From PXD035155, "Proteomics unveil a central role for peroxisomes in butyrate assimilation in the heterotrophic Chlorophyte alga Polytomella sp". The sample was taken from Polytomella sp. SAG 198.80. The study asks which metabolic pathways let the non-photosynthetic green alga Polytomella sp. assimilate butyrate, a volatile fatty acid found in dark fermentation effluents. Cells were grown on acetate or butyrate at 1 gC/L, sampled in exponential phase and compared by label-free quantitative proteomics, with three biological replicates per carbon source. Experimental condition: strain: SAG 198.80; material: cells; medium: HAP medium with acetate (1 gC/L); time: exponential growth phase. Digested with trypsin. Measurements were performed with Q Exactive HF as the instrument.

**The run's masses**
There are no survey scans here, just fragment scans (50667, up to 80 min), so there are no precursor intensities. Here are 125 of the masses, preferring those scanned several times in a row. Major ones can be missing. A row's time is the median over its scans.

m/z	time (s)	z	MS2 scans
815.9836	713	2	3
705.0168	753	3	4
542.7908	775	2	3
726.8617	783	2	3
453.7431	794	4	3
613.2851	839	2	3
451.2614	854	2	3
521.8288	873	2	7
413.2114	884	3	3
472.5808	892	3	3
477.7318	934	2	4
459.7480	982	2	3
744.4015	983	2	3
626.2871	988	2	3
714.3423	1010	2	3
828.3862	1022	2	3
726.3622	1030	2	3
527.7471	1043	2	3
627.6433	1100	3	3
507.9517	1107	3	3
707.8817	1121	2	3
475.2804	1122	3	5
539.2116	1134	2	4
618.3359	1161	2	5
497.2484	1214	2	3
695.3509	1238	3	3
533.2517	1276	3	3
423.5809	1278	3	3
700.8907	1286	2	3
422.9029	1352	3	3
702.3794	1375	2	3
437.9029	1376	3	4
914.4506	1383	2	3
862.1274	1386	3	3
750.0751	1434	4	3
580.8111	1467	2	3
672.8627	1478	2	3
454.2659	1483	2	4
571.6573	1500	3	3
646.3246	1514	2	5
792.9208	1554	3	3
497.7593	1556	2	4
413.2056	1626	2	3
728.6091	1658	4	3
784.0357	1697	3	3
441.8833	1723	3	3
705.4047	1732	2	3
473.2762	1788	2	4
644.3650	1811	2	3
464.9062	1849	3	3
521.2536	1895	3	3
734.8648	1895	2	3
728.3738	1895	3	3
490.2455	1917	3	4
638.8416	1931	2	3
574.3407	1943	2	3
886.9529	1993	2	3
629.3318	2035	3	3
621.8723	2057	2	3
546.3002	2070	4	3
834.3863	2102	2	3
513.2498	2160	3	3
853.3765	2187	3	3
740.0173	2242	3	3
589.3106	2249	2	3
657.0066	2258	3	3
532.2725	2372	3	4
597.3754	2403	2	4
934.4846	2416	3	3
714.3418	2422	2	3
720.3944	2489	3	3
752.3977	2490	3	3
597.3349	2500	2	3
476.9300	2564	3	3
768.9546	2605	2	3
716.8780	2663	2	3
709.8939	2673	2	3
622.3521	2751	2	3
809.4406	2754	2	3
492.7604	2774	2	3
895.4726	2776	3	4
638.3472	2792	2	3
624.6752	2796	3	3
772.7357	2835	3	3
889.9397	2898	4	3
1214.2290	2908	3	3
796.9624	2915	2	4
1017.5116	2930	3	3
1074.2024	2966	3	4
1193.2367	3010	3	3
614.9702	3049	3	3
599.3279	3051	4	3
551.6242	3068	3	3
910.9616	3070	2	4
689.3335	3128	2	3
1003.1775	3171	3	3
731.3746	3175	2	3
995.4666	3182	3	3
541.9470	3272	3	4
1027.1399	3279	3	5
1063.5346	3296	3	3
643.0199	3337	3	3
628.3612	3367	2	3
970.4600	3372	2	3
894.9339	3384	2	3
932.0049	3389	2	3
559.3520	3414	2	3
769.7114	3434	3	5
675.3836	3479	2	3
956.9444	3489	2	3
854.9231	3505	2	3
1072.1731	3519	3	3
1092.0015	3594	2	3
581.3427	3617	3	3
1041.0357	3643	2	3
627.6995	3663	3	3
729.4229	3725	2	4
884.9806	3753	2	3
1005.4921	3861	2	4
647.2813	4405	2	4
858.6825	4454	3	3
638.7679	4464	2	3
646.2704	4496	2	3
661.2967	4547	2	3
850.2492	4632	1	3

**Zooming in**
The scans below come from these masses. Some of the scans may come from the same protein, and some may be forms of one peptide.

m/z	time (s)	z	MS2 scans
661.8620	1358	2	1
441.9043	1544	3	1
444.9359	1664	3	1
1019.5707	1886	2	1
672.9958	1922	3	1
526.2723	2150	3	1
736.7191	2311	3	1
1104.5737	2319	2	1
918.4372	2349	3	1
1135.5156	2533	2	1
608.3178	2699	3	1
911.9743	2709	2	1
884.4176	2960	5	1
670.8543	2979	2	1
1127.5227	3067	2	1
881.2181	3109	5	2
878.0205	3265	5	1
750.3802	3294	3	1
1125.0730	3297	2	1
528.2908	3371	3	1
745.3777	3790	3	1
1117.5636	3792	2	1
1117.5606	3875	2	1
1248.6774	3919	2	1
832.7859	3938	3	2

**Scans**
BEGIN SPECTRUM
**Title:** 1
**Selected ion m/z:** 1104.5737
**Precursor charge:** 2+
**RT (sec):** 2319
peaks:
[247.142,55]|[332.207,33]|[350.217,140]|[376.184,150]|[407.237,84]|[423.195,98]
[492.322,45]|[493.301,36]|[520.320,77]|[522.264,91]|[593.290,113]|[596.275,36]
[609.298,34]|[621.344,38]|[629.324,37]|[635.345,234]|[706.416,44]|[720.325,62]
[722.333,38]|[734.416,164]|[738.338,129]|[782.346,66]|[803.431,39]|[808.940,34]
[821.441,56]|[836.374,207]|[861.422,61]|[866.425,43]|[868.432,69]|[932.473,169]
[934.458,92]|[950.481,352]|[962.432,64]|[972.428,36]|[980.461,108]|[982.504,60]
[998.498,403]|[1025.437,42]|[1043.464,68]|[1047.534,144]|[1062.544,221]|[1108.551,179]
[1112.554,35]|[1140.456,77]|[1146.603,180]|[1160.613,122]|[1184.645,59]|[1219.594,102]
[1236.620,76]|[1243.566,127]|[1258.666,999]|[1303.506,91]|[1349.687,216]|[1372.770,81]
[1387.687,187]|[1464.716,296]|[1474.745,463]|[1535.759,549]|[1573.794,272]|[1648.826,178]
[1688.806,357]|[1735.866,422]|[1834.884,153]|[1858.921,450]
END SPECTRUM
Fragment assignments: {"y11": 1258.666, "y13": 1474.745, "y17": 1858.921, "y18^2+": 998.498, "y15": 1688.806, "b9": 950.481, "y14": 1573.794, "b6": 635.345, "y9": 1062.544, "y7": 836.374, "y12": 1387.687, "b11": 1146.603, "b9-18": 932.473, "b7": 734.416, "b10": 1047.534, "b3": 350.217, "y5": 593.290, "internal-HGLD": 423.195, "b4": 407.237, "b13": 1372.770, "b5": 520.320, "b8": 821.441, "a5": 492.322, "a7": 706.416, "b8-18": 803.431, "b12-18^2+": 621.344, "y6": 722.333, "b3-18": 332.207}
Assignment: IVHGLDVSEPVLLNESMVEK [secure, 99%]
From: Probable acetate kinase (PPAR00522_LOCUS19293, A0A7S0VF08, Polytomella parva)

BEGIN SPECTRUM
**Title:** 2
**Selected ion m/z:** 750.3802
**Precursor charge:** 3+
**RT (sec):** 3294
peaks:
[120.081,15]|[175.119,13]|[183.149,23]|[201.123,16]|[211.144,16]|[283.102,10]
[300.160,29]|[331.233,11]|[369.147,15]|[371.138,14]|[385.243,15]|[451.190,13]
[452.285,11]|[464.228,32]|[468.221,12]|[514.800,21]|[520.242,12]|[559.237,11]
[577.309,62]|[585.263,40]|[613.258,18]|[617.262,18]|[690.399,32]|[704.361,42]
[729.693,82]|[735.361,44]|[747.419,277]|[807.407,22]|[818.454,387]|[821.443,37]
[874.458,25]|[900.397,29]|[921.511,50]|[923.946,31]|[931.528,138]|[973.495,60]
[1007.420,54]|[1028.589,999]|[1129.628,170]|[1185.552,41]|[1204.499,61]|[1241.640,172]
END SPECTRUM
Fragment assignments: {"y10": 1028.589, "y8": 818.454, "y7": 747.419, "y11": 1129.628, "y9": 931.528, "y5": 577.309, "b12-17": 1204.499, "b10": 1007.420, "y4": 464.228, "y6": 690.399, "internal-PL-28": 183.149, "y10^2+": 514.800, "internal-PL": 211.144, "b4-18": 369.147, "y1": 175.119, "b5-18": 468.221, "internal-PLAGL": 452.285, "b3-17": 283.102}
Assignment: NGQSVDTTM(ox)GLTPLAGLIMGTR [probable, 90%]
From: Probable acetate kinase (PPAR00522_LOCUS19293, A0A7S0VF08, Polytomella parva)

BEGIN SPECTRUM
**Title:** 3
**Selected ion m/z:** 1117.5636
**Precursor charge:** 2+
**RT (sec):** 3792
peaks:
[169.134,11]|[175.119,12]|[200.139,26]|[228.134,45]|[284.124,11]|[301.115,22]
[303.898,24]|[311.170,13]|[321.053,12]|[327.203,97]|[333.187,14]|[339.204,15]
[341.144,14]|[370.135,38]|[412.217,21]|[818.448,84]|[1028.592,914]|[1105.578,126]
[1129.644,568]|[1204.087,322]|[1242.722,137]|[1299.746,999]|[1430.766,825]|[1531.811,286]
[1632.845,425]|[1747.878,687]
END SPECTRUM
Against scan 2, the neutral mass is about 15.01 Da lighter. The peaks in common include scan 2's y1, y8, y10 and y11.
Fragment assignments: {"y13": 1299.746, "y10": 1028.592, "y14": 1430.766, "y17": 1747.878, "y11": 1129.644, "y15": 1531.811, "y12": 1242.722, "y8": 818.448, "b4-18": 370.135, "b3": 301.115, "internal-PLAG": 339.204, "y3": 333.187, "y1": 175.119}
Assignment: N(deam)GQSVDTTMGLTPLAGLIMGTR [favoured, 75%]; or NGQ(deam)SVDTTMGLTPLAGLIMGTR [outside chance, 10%]
From: Probable acetate kinase (PPAR00522_LOCUS19293, A0A7S0VF08, Polytomella parva)

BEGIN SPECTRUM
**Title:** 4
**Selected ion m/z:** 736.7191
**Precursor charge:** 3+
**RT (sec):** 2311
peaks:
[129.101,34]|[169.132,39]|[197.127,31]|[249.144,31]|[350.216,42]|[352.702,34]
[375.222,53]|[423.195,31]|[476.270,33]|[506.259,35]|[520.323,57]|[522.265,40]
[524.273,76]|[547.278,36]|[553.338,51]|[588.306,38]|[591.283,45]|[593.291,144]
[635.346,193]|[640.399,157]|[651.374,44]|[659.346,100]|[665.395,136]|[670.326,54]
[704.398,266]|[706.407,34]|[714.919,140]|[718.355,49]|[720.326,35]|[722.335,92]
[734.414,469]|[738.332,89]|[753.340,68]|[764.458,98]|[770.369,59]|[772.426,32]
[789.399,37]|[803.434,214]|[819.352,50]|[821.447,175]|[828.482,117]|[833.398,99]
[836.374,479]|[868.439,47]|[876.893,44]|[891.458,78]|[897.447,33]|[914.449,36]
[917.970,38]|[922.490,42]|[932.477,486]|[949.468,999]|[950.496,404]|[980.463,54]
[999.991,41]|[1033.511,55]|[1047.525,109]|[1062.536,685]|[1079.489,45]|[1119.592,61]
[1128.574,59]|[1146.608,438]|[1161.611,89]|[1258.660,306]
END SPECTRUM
Same neutral mass as scan 1, at another charge and at about the same time. The peaks in common include scan 1's b8, b9, b11, y5, y6, y7, y9 and y11.
Fragment assignments: {"y8": 949.468, "y9": 1062.536, "b9-18": 932.477, "y7": 836.374, "b7": 734.414, "b11": 1146.608, "b9": 950.496, "y11": 1258.660, "b8-18": 803.434, "b6": 635.346, "b8": 821.447, "y5": 593.291, "y6": 722.335, "y10": 1161.611, "b10^2+": 524.273, "b5": 520.323, "y3": 375.222, "y7-17": 819.352, "a9": 922.490, "b3": 350.216, "internal-PV-28": 169.132, "y4": 506.259, "y1-18": 129.101, "internal-PV": 197.127, "internal-HGLD": 423.195}
Assignment: IVHGLDVSEPVLLNESMVEK [secure, 99%]
From: Probable acetate kinase (PPAR00522_LOCUS19293, A0A7S0VF08, Polytomella parva)

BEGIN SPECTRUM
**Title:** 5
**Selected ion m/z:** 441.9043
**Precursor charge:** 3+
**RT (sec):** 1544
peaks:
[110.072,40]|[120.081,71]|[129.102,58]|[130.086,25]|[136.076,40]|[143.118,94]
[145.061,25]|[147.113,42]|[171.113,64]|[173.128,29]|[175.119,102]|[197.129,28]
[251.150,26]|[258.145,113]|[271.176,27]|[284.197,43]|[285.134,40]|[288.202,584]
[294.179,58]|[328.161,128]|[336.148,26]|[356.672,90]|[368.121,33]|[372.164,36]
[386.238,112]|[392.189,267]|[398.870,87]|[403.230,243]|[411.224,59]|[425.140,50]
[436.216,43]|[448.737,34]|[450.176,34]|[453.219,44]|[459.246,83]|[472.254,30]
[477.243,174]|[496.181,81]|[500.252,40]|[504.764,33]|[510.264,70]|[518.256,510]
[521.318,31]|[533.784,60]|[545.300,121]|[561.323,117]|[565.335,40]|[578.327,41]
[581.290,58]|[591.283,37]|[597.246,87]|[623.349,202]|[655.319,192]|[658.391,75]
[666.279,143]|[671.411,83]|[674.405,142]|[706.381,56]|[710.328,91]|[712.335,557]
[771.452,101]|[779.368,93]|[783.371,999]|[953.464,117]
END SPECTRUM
Fragment assignments: {"y7": 783.371, "y2": 288.202, "y6": 712.335, "y4": 518.256, "y7^2+": 392.189, "y3": 403.230, "y5": 655.319, "y9^2+": 477.243, "y5^2+": 328.161, "b3": 258.145, "y1": 175.119, "internal-GL-28": 143.118, "y6^2+": 356.672, "internal-GL": 171.113, "y10^2+": 533.784, "internal-GHN(deam)D": 425.140, "internal-GLL": 284.197, "immonium H": 110.072, "y8^2+": 448.737, "internal-HN(deam)D": 368.121, "y2-17": 271.176, "b2": 145.061}
Assignment: SGLLGIAGHN(deam)DLR [secure, 99%]
From: Probable acetate kinase (PPAR00522_LOCUS19293, A0A7S0VF08, Polytomella parva)

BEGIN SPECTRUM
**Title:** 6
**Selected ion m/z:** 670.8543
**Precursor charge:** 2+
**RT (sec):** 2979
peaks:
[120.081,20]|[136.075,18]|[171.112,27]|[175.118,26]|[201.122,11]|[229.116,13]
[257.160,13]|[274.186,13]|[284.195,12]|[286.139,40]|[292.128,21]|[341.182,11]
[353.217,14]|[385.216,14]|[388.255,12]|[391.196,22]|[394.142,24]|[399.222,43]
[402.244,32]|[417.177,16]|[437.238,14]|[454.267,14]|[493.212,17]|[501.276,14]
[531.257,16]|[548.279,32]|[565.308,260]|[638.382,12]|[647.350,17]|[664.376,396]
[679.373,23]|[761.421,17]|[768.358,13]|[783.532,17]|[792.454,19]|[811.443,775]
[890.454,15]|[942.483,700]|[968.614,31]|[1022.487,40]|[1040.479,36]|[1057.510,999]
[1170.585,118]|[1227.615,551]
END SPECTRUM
Fragment assignments: {"y8": 1057.510, "y6": 811.443, "y7": 942.483, "y10": 1227.615, "y5": 664.376, "y4": 565.308, "y9": 1170.585, "b4": 399.222, "internal-GLD": 286.139, "y8-17": 1040.479, "y3": 402.244, "y4-17": 548.279, "b2": 171.112, "y1": 175.118, "internal-DMF": 394.142, "internal-VYQ": 391.196, "internal-YQ": 292.128, "immonium F": 120.081, "immonium Y": 136.075, "internal-DMFV": 493.212, "y5-17": 647.350, "internal-GLDM": 417.177, "y3-17": 385.216, "internal-LD": 229.116, "y2": 274.186, "y2-17": 257.160, "b3": 284.195, "internal-LD-28": 201.122}
Assignment: LGLDMFVYQVR [secure, 99%]
From: Probable acetate kinase (PPAR00522_LOCUS19293, A0A7S0VF08, Polytomella parva)

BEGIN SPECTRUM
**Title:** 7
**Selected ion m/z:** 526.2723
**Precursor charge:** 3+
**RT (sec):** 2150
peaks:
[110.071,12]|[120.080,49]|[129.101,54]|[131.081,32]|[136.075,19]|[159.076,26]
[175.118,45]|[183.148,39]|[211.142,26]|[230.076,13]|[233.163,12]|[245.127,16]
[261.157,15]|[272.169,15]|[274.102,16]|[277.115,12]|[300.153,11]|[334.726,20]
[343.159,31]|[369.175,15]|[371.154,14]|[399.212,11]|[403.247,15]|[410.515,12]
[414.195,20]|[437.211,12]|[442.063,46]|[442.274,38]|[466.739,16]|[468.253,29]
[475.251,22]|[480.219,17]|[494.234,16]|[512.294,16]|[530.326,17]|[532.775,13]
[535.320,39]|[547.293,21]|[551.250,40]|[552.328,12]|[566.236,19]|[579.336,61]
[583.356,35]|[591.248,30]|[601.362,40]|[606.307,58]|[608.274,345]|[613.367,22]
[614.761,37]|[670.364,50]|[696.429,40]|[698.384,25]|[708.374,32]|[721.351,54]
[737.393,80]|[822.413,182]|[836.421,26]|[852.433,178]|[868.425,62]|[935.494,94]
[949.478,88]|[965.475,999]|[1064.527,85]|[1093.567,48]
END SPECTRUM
Fragment assignments: {"y9": 965.475, "y6": 608.274, "y8": 868.425, "y7": 721.351, "immonium F": 120.080, "y10": 1093.567, "y1": 175.118, "y5": 551.250, "internal-PL-28": 183.148, "internal-PLKPF": 583.356, "a2": 131.081, "a4": 343.159, "y6-17": 591.248, "internal-PL": 211.142, "b2": 159.076, "y10^2+": 547.293, "b3": 274.102, "y4": 494.234, "internal-PF": 245.127, "internal-FI": 261.157, "b4": 371.154, "internal-FI-28": 233.163, "y3": 437.211}
Assignment: SADPLKPFIGGGFDR [secure, 99%]
From: Probable acetate kinase (PPAR00522_LOCUS19293, A0A7S0VF08, Polytomella parva)

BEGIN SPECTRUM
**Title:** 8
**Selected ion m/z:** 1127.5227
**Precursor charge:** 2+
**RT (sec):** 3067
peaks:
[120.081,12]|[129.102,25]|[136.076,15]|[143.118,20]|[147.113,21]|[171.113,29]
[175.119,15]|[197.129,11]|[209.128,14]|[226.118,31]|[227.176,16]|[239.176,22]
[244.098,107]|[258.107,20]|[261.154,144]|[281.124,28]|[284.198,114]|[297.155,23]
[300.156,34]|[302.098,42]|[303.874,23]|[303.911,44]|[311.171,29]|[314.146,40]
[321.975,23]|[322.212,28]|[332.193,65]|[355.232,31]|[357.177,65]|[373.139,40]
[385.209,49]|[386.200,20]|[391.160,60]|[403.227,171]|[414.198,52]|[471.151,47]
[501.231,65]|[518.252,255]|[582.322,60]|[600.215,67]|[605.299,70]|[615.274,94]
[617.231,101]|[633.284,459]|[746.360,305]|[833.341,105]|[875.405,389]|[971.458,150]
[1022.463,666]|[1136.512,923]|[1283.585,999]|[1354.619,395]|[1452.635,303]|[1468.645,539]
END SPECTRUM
Fragment assignments: {"y11": 1283.585, "y10": 1136.512, "y9": 1022.463, "y13": 1468.645, "y6": 633.284, "y12": 1354.619, "y8": 875.405, "y7": 746.360, "y5": 518.252, "y4": 403.227, "b10": 971.458, "y2": 261.154, "b3": 284.198, "y6-18": 615.274, "y3": 332.193, "internal-IADG": 357.177, "y5-17": 501.231, "internal-NFE": 391.160, "internal-DDA": 302.098, "internal-QNA": 314.146, "internal-IAD": 300.156, "b4": 355.232, "b2": 171.113, "y1-18": 129.102, "y1": 147.113, "y4-17": 386.200, "a2": 143.118, "internal-DAA": 258.107, "internal-LI": 227.176, "immonium F": 120.081}
Assignment: GLIADGMQNAFNFELDDAANK [secure, 99%]
From: Probable acetate kinase (PPAR00522_LOCUS19293, A0A7S0VF08, Polytomella parva)

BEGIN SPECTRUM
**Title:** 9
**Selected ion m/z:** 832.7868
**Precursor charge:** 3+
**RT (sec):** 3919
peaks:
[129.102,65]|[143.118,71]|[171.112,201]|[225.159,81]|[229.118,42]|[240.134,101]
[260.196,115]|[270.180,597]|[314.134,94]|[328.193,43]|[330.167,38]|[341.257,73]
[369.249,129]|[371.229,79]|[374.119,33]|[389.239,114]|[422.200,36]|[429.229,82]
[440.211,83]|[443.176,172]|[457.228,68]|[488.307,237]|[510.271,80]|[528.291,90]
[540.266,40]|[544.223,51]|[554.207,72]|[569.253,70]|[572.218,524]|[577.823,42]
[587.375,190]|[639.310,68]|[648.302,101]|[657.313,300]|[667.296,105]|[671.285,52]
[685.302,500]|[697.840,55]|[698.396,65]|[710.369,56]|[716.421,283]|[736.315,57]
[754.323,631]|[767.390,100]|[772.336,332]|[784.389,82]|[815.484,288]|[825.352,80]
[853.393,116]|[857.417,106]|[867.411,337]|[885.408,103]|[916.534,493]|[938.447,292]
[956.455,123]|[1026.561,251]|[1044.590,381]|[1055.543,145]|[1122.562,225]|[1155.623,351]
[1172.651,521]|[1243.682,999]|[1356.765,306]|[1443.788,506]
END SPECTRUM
Fragment assignments: {"y11": 1243.682, "b3": 270.180, "internal-PTDEE": 572.218, "y10": 1172.651, "internal-PTDEEL": 685.302, "y8": 916.534, "y9": 1044.590, "y10-17": 1155.623, "y12": 1356.765, "y7": 815.484, "y6": 716.421, "y4": 488.307, "b11-18": 1122.562, "b2": 171.112, "y5": 587.375, "internal-PTDE": 443.176, "y19-18^2+": 1055.543, "b4": 369.249, "y2": 260.196, "y3": 389.239, "internal-PTD": 314.134, "y3-18": 371.229, "a4": 341.257, "a2": 143.118, "internal-EVVE": 457.228, "y10-18^2+": 577.823, "internal-VE": 229.118, "internal-ELS": 330.167, "internal-DEE": 374.119}
Assignment: AVVVPTDEELSIAQQTVEVVEKL [secure, 99%]
From: Probable acetate kinase (PPAR00522_LOCUS19293, A0A7S0VF08, Polytomella parva)

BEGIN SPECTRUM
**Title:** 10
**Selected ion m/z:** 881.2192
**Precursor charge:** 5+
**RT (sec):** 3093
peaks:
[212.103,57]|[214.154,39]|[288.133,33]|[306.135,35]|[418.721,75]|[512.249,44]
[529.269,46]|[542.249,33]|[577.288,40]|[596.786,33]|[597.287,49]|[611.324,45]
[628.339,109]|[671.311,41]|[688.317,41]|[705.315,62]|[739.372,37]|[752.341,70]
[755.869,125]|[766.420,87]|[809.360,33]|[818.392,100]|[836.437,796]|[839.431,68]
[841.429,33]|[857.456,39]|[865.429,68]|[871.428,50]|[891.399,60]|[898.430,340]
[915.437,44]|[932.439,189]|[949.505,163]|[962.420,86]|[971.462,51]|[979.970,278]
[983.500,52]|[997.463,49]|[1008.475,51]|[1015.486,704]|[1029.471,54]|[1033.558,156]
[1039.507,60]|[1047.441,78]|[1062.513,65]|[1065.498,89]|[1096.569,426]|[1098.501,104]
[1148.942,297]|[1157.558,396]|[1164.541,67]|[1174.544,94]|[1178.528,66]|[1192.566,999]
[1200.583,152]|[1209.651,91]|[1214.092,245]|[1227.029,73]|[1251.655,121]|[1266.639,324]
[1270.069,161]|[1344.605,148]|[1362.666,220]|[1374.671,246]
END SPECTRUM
Fragment assignments: {"y9": 1192.566, "b31^3+": 1157.558, "y22^3+": 898.430, "y11": 1362.666, "y7": 932.439, "y21-17^2+": 1270.069, "b6-18": 628.339, "y18^2+": 1098.501, "y6": 818.392, "y9-18": 1174.544, "b8-18": 839.431, "y5": 705.315, "b5-18": 529.269, "y7-17": 915.437, "b8": 857.456, "a2": 214.154, "y4": 542.249, "y9^2+": 596.786}
Assignment: QIFGTVPNVGVFDTAYHQTMPAHAFM(ox)YGLPYNLYEEHK [uncertain, 50%]; or QIFGTVPNVGVFDTAYHQTM(ox)PAHAFMYGLPYNLYEEHK [outside chance, 10%]
From: Probable acetate kinase (PPAR00522_LOCUS19293, A0A7S0VF08, Polytomella parva), if the peptide is right

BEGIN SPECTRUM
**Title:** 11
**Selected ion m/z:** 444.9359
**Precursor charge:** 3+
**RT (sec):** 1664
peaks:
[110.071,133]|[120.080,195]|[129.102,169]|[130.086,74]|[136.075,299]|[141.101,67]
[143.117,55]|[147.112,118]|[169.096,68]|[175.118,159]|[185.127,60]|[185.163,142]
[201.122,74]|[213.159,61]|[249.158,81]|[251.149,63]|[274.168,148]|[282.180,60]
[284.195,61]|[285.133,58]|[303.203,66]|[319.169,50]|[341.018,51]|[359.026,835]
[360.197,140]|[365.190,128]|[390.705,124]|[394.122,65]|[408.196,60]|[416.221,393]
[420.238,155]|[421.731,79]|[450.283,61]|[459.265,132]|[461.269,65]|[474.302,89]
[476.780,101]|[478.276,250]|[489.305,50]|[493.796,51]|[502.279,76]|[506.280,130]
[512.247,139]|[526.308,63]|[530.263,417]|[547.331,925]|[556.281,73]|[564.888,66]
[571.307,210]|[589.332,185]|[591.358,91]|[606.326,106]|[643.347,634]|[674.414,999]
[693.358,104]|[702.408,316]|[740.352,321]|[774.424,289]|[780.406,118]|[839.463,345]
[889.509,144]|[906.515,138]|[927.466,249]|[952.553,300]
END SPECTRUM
Fragment assignments: {"y7": 839.463, "y6": 702.408, "y8": 952.553, "y5": 589.332, "y1-18": 129.102, "y7^2+": 420.238, "immonium H": 110.071, "y1": 147.112, "y8^2+": 476.780, "y1-17": 130.086, "b2": 169.096, "a2": 141.101, "y4": 461.269, "y9^2+": 526.308, "b3": 282.180, "b9^2+": 493.796}
Assignment: PALVLHLQNSLK [secure, 99%]
From: Probable acetate kinase (PPAR00522_LOCUS19293, A0A7S0VF08, Polytomella parva)

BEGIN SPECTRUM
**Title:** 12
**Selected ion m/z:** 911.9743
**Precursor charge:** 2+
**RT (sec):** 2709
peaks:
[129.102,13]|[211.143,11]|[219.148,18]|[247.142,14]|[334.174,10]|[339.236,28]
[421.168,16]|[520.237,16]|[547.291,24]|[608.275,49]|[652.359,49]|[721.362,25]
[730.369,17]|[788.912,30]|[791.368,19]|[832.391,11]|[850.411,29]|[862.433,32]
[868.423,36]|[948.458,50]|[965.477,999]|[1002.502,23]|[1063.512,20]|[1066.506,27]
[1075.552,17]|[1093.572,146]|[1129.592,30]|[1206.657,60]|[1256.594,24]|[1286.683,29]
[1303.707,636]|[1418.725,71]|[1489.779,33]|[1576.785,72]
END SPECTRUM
Against scan 7, this peptide measures about 246.14 Da heavier. Shared peaks include scan 7's y6, y7, y8, y9, y10 and y10^2+. Shifted by that mass: that scan's b3 to 520.237 (b5 here).
Fragment assignments: {"y9": 965.477, "y12": 1303.707, "y10": 1093.572, "y15": 1576.785, "y13": 1418.725, "y11": 1206.657, "y9-17": 948.458, "y12^2+": 652.359, "y6": 608.275, "y8": 868.423, "y14": 1489.779, "y16^2+": 862.433, "y15^2+": 788.912, "y12-17": 1286.683, "y8-18": 850.411, "internal-PLK": 339.236, "y7": 721.362, "y10^2+": 547.291, "a2": 219.148, "y10-18": 1075.552, "b7": 730.369, "b5": 520.237, "internal-FSAD": 421.168, "b2": 247.142, "internal-PL": 211.143, "b3": 334.174}
Assignment: VFSADPLKPFIGGGFDR [secure, 99%]
From: Probable acetate kinase (PPAR00522_LOCUS19293, A0A7S0VF08, Polytomella parva)

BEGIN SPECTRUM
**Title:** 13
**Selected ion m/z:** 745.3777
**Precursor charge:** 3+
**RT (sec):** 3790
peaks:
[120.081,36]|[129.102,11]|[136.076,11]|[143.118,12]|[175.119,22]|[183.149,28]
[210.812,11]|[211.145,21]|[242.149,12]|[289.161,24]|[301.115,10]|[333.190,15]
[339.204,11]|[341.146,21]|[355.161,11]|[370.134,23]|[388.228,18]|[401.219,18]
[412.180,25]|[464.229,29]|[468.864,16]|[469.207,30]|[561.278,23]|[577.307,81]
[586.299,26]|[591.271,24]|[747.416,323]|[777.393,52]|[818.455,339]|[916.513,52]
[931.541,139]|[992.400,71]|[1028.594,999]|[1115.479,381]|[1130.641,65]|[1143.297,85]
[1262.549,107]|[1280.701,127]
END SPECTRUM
Against scan 2, this peptide measures about 15.01 Da lighter. Shared peaks include that scan's y1, y4, y7, y8, y9 and y10. Moved by the same mass: scan 2's b10 to 992.400.
Fragment assignments: {"y10": 1028.594, "y8": 818.455, "y7": 747.416, "y9": 931.541, "b10": 992.400, "b5-18": 469.207, "y4": 464.229, "internal-PL-28": 183.149, "y5^2+": 289.161, "b4-18": 370.134, "y1": 175.119, "internal-PL": 211.145, "y8-17^2+": 401.219, "y3": 333.190, "internal-LAG": 242.149, "internal-PLAG": 339.204, "b3": 301.115}
Assignment: N(deam)GQSVDTTMGLTPLAGLIMGTR [probable, 85%]
From: Probable acetate kinase (PPAR00522_LOCUS19293, A0A7S0VF08, Polytomella parva)

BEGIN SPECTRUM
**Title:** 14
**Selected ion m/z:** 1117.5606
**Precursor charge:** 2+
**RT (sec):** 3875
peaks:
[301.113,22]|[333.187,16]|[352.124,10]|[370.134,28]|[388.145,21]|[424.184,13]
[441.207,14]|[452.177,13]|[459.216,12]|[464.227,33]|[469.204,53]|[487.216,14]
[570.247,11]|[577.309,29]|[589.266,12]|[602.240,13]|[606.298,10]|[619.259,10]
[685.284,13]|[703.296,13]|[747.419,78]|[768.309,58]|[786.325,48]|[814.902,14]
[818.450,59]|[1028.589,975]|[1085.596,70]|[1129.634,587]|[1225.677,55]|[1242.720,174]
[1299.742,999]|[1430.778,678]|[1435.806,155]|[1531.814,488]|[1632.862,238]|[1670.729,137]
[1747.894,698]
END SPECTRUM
The same neutral mass as scan 13, in a different charge state. Recurring here: scan 13's b3, y3, y4, y7, y8 and y10.
Fragment assignments: {"y13": 1299.742, "y10": 1028.589, "y17": 1747.894, "y14": 1430.778, "y11": 1129.634, "y15": 1531.814, "y16": 1632.862, "y12": 1242.720, "y7": 747.419, "y8": 818.450, "y12-17": 1225.677, "b5-18": 469.204, "b8-18": 786.325, "y4": 464.227, "y5": 577.309, "b4-18": 370.134, "b3": 301.113, "b4": 388.145, "y3": 333.187, "b5": 487.216, "b7-18": 685.284, "b7": 703.296, "b6": 602.240, "a5": 459.216}
Assignment: N(deam)GQSVDTTMGLTPLAGLIMGTR [probable, 95%]
From: Probable acetate kinase (PPAR00522_LOCUS19293, A0A7S0VF08, Polytomella parva)

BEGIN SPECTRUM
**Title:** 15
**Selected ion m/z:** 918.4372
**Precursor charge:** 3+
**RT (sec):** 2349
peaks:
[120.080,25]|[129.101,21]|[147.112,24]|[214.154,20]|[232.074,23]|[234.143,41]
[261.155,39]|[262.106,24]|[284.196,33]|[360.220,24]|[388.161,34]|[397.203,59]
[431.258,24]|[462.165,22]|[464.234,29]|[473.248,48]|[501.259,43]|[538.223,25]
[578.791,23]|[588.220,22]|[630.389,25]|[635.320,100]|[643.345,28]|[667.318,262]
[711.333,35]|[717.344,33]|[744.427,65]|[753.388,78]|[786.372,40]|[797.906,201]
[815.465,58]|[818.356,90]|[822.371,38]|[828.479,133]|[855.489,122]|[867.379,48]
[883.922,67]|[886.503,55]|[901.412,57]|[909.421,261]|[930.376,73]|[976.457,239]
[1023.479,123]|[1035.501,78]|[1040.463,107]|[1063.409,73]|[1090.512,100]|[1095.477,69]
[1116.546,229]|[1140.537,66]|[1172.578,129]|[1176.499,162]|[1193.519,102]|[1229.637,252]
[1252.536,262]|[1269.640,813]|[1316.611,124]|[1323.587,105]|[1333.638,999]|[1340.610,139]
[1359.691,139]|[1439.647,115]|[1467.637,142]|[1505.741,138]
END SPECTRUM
Fragment assignments: {"y13": 1229.637, "y19^2+": 976.457, "y12": 1116.546, "y15": 1505.741, "y15^2+": 753.388, "y17^2+": 883.922, "y8": 744.427, "y9": 815.465, "y10": 886.503, "y11^2+": 501.259, "y3": 261.155, "b3": 284.196, "immonium F": 120.080, "y7": 630.389, "y1": 147.112, "y4": 360.220, "y5": 431.258, "y1-18": 129.101}
Assignment: GLIADGM(ox)QNAFNFELDDAANKAAVGGK [secure, 99%]
From: Probable acetate kinase (PPAR00522_LOCUS19293, A0A7S0VF08, Polytomella parva)

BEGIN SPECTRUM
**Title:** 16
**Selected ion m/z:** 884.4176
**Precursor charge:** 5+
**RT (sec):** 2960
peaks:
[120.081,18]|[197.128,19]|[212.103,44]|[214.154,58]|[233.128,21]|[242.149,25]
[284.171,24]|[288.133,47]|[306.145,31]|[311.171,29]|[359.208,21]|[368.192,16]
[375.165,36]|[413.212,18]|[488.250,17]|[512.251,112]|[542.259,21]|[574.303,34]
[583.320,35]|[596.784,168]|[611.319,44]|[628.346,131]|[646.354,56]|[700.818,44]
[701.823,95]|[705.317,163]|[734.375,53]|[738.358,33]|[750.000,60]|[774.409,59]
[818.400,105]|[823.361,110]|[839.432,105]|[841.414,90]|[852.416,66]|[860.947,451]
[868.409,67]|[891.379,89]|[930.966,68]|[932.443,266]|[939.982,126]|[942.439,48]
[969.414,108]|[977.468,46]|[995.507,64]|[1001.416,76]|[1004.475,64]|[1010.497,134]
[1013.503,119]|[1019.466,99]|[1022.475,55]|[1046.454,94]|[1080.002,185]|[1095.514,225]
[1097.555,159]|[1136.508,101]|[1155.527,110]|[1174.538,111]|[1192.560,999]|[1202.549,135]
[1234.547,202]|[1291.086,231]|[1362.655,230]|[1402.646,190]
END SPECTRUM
Fragment assignments: {"y9": 1192.560, "y7": 932.443, "y11": 1362.655, "y8": 1095.514, "y9^2+": 596.784, "y5": 705.317, "b6-18": 628.346, "y9-18": 1174.538, "y6": 818.400, "b8-18": 839.432, "b27^3+": 1019.466, "a2": 214.154, "b6": 646.354, "internal-FGT-18": 288.133, "internal-PN": 212.103, "internal-PYN": 375.165, "internal-FGT": 306.145, "internal-VPN": 311.171, "b2": 242.149, "y2": 284.171, "y4": 542.259, "internal-VP": 197.128, "y3": 413.212, "immonium F": 120.081, "internal-LPYN": 488.250, "internal-PNVG": 368.192}
Assignment: QIFGTVPNVGVFDTAYHQTM(ox)PAHAFM(ox)YGLPYNLYEEHK [probable, 90%]
From: Probable acetate kinase (PPAR00522_LOCUS19293, A0A7S0VF08, Polytomella parva)

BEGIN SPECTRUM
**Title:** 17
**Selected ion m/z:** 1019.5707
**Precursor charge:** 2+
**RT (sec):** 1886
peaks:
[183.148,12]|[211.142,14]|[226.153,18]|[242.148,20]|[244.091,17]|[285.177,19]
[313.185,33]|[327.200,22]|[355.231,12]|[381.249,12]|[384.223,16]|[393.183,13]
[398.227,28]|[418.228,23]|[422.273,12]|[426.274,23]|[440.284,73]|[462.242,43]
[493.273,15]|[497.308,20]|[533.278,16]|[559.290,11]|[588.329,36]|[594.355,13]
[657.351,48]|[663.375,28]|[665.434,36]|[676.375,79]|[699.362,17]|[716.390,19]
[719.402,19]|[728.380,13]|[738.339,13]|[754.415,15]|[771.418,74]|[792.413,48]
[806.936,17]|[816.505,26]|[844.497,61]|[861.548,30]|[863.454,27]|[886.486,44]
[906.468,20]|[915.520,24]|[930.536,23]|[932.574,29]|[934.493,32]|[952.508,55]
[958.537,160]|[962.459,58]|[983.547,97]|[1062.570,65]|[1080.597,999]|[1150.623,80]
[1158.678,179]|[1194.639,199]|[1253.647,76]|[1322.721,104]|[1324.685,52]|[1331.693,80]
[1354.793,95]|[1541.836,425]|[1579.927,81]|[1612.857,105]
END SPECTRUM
Fragment assignments: {"y11": 1080.597, "y15": 1541.836, "y12": 1194.639, "b10": 958.537, "y16": 1612.857, "y10": 983.547, "y13": 1331.693, "y15^2+": 771.418, "b9": 844.497, "y13-18^2+": 657.351, "y9": 886.486, "internal-PLHN": 462.242, "y6": 588.329, "b4": 313.185, "a9": 816.505, "y4": 418.228, "b5": 426.274, "internal-AAAL": 327.200, "b6": 497.308, "b3": 242.148, "y7": 716.390, "y7-17": 699.362, "y16^2+": 806.936, "b16^2+": 754.415, "internal-PPGLQ": 493.273, "internal-PL": 211.142, "b7": 594.355, "internal-PL-28": 183.148}
Assignment: VAAALAPLHNPPGLQGIEAAK [secure, 99%]
From: Probable acetate kinase (PPAR00522_LOCUS19293, A0A7S0VF08, Polytomella parva)

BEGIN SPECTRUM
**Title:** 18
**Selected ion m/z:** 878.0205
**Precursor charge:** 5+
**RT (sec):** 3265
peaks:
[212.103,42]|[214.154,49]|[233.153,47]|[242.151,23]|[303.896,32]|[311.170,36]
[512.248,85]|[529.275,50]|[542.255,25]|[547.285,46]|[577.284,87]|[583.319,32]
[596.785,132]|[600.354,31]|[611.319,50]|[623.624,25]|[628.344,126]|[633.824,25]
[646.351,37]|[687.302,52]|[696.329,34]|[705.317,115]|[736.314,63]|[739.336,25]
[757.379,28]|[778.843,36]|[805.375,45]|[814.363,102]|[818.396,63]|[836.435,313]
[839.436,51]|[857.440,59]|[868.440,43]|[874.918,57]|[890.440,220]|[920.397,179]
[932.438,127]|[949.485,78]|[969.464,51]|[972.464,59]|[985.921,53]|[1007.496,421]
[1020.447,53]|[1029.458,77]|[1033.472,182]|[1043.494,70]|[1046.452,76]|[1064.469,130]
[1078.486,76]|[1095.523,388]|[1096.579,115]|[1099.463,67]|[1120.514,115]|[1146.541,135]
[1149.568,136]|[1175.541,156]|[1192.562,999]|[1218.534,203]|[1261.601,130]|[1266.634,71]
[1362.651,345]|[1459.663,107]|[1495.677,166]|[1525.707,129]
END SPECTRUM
Compared with scan 16, this peptide measures about 31.99 Da lighter. Recurring here: that scan's y4, y5, y6, y7, y8, y9, y9^2+ and y11.
Fragment assignments: {"y9": 1192.562, "y8": 1095.523, "y11": 1362.651, "y17-17^2+": 1033.472, "y9-17": 1175.541, "y9^2+": 596.785, "y21-18^2+": 1261.601, "y12": 1525.707, "y7": 932.438, "b6-18": 628.344, "y5": 705.317, "y8-17": 1078.486, "y6": 818.396, "b8": 857.440, "y5-18": 687.302, "b8-18": 839.436, "b5-18": 529.275, "a2": 214.154, "b5": 547.285, "internal-PN": 212.103, "b6": 646.351, "internal-VPN": 311.170, "y4": 542.255, "b2": 242.151}
Assignment: QIFGTVPNVGVFDTAYHQTMPAHAFMYGLPYNLYEEHK [probable, 90%]
From: Probable acetate kinase (PPAR00522_LOCUS19293, A0A7S0VF08, Polytomella parva)

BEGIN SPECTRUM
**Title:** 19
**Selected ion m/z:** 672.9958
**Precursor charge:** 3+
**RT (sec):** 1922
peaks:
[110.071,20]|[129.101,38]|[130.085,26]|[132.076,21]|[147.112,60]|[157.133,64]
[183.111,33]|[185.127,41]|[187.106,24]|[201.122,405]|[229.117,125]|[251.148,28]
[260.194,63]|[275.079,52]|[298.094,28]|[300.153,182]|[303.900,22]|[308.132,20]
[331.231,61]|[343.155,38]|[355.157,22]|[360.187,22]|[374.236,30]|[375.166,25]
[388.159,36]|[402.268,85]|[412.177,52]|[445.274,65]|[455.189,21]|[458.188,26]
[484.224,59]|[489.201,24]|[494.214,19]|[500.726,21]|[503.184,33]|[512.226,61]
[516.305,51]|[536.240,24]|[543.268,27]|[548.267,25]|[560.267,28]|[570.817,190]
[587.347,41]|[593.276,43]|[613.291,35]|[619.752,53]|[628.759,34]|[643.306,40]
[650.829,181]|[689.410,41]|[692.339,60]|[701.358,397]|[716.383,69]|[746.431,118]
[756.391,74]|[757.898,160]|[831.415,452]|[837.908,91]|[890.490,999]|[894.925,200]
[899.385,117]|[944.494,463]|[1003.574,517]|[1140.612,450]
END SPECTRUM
Fragment assignments: {"y10": 890.490, "y11": 1003.574, "y12": 1140.612, "a2": 201.122, "y14^2+": 701.358, "y17^2+": 894.925, "y12^2+": 570.817, "y13^2+": 650.829, "y15^2+": 757.898, "b2": 229.117, "y8": 746.431, "y16^2+": 837.908, "y4": 402.268, "y2": 260.194, "y3": 331.231, "internal-ITC(cam)H": 512.226, "y1": 147.112, "y14-18^2+": 692.339, "internal-NC(cam)": 275.079, "y7": 689.410, "b3": 343.155, "y1-18": 129.101, "internal-LNC(cam)": 388.159, "b4": 503.184, "internal-C(cam)H": 298.094, "internal-HL": 251.148, "y1-17": 130.085, "internal-C(cam)IT": 375.166, "immonium H": 110.071}
Assignment: DLNC(cam)ITC(cam)HLGSGSSIAAIK [secure, 99%]
From: Probable acetate kinase (PPAR00522_LOCUS19293, A0A7S0VF08, Polytomella parva)
Likely also present: AIDVIDEAAAQVK (2+), giving b2 185.127, b3 300.153, y3 374.236, y4 445.274, y5 516.305, y6 587.347, y7 716.383, y8 831.415, y9 944.494

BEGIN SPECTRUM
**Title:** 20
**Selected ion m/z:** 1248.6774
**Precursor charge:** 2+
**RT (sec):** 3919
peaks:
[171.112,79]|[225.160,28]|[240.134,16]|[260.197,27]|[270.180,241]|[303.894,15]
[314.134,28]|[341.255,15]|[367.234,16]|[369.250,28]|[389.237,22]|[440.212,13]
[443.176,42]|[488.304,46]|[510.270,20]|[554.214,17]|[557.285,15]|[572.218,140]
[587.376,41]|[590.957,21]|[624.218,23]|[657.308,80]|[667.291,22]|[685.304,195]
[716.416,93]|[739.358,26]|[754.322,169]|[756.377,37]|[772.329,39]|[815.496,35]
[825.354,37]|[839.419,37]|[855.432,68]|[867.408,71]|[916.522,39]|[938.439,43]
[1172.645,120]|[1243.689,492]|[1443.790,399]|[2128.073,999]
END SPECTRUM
Same neutral mass as scan 9, at another charge and at about the same time. The peaks in common include that scan's y3, y4, y5, y6, y7, y8, y10 and y11.
Fragment assignments: {"y19": 2128.073, "y11": 1243.689, "y13": 1443.790, "b3": 270.180, "internal-PTDEEL": 685.304, "internal-PTDEE": 572.218, "y10": 1172.645, "y6": 716.416, "b2": 171.112, "y4": 488.304, "internal-PTDE": 443.176, "y5": 587.376, "y8": 916.522, "y7": 815.496, "internal-PTD": 314.134, "b4": 369.250, "y2": 260.197, "y3": 389.237, "a4": 341.255}
Assignment: AVVVPTDEELSIAQQTVEVVEKL [secure, 99%]
From: Probable acetate kinase (PPAR00522_LOCUS19293, A0A7S0VF08, Polytomella parva)

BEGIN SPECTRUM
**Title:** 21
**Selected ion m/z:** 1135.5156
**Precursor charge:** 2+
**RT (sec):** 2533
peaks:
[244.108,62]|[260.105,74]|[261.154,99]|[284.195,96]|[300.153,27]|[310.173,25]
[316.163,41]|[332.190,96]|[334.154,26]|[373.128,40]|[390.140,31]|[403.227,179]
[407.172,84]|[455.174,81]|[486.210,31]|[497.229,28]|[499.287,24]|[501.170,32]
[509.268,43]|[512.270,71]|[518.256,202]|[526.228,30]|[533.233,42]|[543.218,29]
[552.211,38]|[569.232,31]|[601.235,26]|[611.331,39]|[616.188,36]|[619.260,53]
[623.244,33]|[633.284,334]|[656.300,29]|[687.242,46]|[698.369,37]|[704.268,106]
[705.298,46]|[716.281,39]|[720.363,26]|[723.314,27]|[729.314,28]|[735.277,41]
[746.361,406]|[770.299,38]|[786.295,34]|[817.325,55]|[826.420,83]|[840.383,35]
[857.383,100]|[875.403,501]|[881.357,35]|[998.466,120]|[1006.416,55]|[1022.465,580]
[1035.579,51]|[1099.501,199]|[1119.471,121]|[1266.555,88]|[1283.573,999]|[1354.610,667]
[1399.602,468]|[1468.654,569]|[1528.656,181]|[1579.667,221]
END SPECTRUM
Against scan 8, this peptide measures about 15.99 Da heavier. The peaks in common include that scan's y5, y6, y7, y8, y9, y11, y12 and y13.
Fragment assignments: {"y11": 1283.573, "y12": 1354.610, "y9": 1022.465, "y13": 1468.654, "y8": 875.403, "y7": 746.361, "y6": 633.284, "y14-17": 1579.667, "y5": 518.256, "y4": 403.227, "y10-17": 1119.471, "y8-18": 857.383, "y2": 261.154, "y3": 332.190, "b3": 284.195, "y11-17": 1266.555, "b6-18": 509.268, "internal-M(ox)QN": 390.140, "b7-18": 656.300, "internal-IAD": 300.153}
Assignment: GLIADGM(ox)QNAFNFELDDAANK [secure, 99%]
From: Probable acetate kinase (PPAR00522_LOCUS19293, A0A7S0VF08, Polytomella parva)

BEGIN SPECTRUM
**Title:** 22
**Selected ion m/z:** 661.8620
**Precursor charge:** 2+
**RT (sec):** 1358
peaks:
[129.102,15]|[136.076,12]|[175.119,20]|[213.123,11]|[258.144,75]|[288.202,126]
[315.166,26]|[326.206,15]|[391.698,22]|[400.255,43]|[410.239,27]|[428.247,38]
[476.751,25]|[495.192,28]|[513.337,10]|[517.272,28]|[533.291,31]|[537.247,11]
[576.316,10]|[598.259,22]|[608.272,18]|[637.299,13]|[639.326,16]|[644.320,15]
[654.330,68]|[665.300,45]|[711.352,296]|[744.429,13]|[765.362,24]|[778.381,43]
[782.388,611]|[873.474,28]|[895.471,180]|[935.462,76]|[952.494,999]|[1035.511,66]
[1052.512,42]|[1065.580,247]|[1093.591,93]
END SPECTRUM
Relative to scan 5, the neutral mass is about 0.98 Da lighter. Recurring here: scan 5's b3, y1 and y2. Moved by the same mass, divided by the ion's charge: that scan's y4 to 517.272, y5 to 654.330, y6 to 711.352, y7 to 782.388, y7^2+ to 391.698.
Fragment assignments: {"y9": 952.494, "y7": 782.388, "y6": 711.352, "y10": 1065.580, "y8": 895.471, "y2": 288.202, "y9-17": 935.462, "b3": 258.144, "y5": 654.330, "b11": 1035.511, "a5": 400.255, "b5": 428.247, "y10^2+": 533.291, "y4": 517.272, "b5-18": 410.239, "y9^2+": 476.751, "y7-17": 765.362, "y7^2+": 391.698, "y1": 175.119, "y5-17": 637.299}
Assignment: SGLLGIAGHNDLR [secure, 99%]
From: Probable acetate kinase (PPAR00522_LOCUS19293, A0A7S0VF08, Polytomella parva)

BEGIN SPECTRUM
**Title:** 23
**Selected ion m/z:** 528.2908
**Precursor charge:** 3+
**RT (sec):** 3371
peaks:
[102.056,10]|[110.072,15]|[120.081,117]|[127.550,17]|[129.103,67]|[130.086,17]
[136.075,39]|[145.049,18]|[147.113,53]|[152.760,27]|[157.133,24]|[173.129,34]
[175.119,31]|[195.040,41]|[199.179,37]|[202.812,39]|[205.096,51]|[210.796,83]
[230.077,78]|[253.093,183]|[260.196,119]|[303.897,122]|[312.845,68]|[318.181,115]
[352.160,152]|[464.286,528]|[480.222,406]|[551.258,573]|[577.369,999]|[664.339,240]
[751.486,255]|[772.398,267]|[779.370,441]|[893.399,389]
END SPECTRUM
Fragment assignments: {"y5": 577.369, "b5": 551.258, "y4": 464.286, "b7": 779.370, "b4": 480.222, "b8": 893.399, "b6": 664.339, "b2": 253.093, "b3": 352.160, "y2": 260.196, "immonium F": 120.081, "internal-LGF": 318.181, "internal-DN": 230.077, "y1-18": 129.103, "y1": 147.113, "internal-GF": 205.096, "y1-17": 130.086, "immonium H": 110.072}
Assignment: DHVQALDNILGFLK [secure, 99%]
From: Probable acetate kinase (PPAR00522_LOCUS19293, A0A7S0VF08, Polytomella parva)

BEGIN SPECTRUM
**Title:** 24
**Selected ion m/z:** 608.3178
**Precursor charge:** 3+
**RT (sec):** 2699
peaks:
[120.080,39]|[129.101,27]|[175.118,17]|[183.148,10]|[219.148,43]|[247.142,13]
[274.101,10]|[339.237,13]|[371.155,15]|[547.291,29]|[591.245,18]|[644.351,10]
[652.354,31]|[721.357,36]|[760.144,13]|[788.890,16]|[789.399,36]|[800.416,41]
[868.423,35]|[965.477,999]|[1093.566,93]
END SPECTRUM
The same neutral mass as scan 12, in a different charge state and at about the same time. The peaks in common include scan 12's b2, y7, y8, y9, y10, y10^2+ and y12^2+.
Fragment assignments: {"y9": 965.477, "y10": 1093.566, "a2": 219.148, "immonium F": 120.080, "y7": 721.357, "y8": 868.423, "y12^2+": 652.354, "y10^2+": 547.291, "y6-17": 591.245, "y1": 175.118, "internal-SADP": 371.155, "b2": 247.142, "internal-PLK": 339.237, "internal-SAD": 274.101}
Assignment: VFSADPLKPFIGGGFDR [probable, 90%]
From: Probable acetate kinase (PPAR00522_LOCUS19293, A0A7S0VF08, Polytomella parva)

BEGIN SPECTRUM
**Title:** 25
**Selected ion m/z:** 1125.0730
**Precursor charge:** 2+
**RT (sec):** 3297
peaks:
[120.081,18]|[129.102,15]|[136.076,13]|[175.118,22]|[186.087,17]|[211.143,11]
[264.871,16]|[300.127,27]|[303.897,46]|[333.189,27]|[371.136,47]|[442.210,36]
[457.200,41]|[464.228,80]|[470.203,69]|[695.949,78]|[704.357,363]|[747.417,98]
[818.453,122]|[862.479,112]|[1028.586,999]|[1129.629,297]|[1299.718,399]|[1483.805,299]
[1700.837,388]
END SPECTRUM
Same neutral mass as scan 2, in a different charge state and at about the same time. The peaks in common include that scan's y1, y4, y7, y8, y10 and y11.
Fragment assignments: {"y10": 1028.586, "y11": 1129.629, "y8": 818.453, "y7": 747.417, "y4": 464.228, "y3": 333.189, "b3": 300.127, "y1": 175.118, "internal-GQ": 186.087, "internal-PL": 211.143}
Assignment: NGQSVDTTM(ox)GLTPLAGLIMGTR [probable, 90%]
From: Probable acetate kinase (PPAR00522_LOCUS19293, A0A7S0VF08, Polytomella parva)

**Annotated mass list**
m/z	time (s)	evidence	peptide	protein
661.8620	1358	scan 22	SGLLGIAGHNDLR	Probable acetate kinase (A0A7S0VF08)
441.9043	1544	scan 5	SGLLGIAGHN(deam)DLR	Probable acetate kinase (A0A7S0VF08)
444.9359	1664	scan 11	PALVLHLQNSLK	Probable acetate kinase (A0A7S0VF08)
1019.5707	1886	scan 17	VAAALAPLHNPPGLQGIEAAK	Probable acetate kinase (A0A7S0VF08)
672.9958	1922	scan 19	DLNC(cam)ITC(cam)HLGSGSSIAAIK	Probable acetate kinase (A0A7S0VF08)
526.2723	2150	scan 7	SADPLKPFIGGGFDR	Probable acetate kinase (A0A7S0VF08)
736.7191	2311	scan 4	IVHGLDVSEPVLLNESMVEK	Probable acetate kinase (A0A7S0VF08)
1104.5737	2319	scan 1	IVHGLDVSEPVLLNESMVEK	Probable acetate kinase (A0A7S0VF08)
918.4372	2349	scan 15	GLIADGM(ox)QNAFNFELDDAANKAAVGGK	Probable acetate kinase (A0A7S0VF08)
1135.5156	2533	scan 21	GLIADGM(ox)QNAFNFELDDAANK	Probable acetate kinase (A0A7S0VF08)
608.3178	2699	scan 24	VFSADPLKPFIGGGFDR	Probable acetate kinase (A0A7S0VF08)
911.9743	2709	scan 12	VFSADPLKPFIGGGFDR	Probable acetate kinase (A0A7S0VF08)
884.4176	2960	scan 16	QIFGTVPNVGVFDTAYHQTM(ox)PAHAFM(ox)YGLPYNLYEEHK	Probable acetate kinase (A0A7S0VF08)
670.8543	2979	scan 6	LGLDMFVYQVR	Probable acetate kinase (A0A7S0VF08)
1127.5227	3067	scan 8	GLIADGMQNAFNFELDDAANK	Probable acetate kinase (A0A7S0VF08)
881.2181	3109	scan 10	QIFGTVPNVGVFDTAYHQTMPAHAFM(ox)YGLPYNLYEEHK (only a guess)	Probable acetate kinase (A0A7S0VF08), if the peptide is right
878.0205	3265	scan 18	QIFGTVPNVGVFDTAYHQTMPAHAFMYGLPYNLYEEHK	Probable acetate kinase (A0A7S0VF08)
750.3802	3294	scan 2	NGQSVDTTM(ox)GLTPLAGLIMGTR	Probable acetate kinase (A0A7S0VF08)
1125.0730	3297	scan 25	NGQSVDTTM(ox)GLTPLAGLIMGTR	Probable acetate kinase (A0A7S0VF08)
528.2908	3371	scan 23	DHVQALDNILGFLK	Probable acetate kinase (A0A7S0VF08)
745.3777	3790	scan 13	N(deam)GQSVDTTMGLTPLAGLIMGTR	Probable acetate kinase (A0A7S0VF08)
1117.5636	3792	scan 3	N(deam)GQSVDTTMGLTPLAGLIMGTR (uncertain)	Probable acetate kinase (A0A7S0VF08)
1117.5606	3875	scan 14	N(deam)GQSVDTTMGLTPLAGLIMGTR	Probable acetate kinase (A0A7S0VF08)
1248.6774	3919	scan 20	AVVVPTDEELSIAQQTVEVVEKL	Probable acetate kinase (A0A7S0VF08)
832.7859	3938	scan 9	AVVVPTDEELSIAQQTVEVVEKL	Probable acetate kinase (A0A7S0VF08)

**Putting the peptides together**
- Scans 1, 2, 3, 4, 5, 6, 7, 8, 9, 11, 12, 13, 14, 15, 16, 17, 18, 19, 20, 21, 22, 23, 24 and 25: 14 peptides of Probable acetate kinase (PPAR00522_LOCUS19293, A0A7S0VF08, Polytomella parva). These scans cover residues 26-42, 72-85, 103-122, 125-183, 211-251, 257-268, 282-294, 309-319, 351-377 and 390-412 of its 412 residues. Scan 10 may belong here too.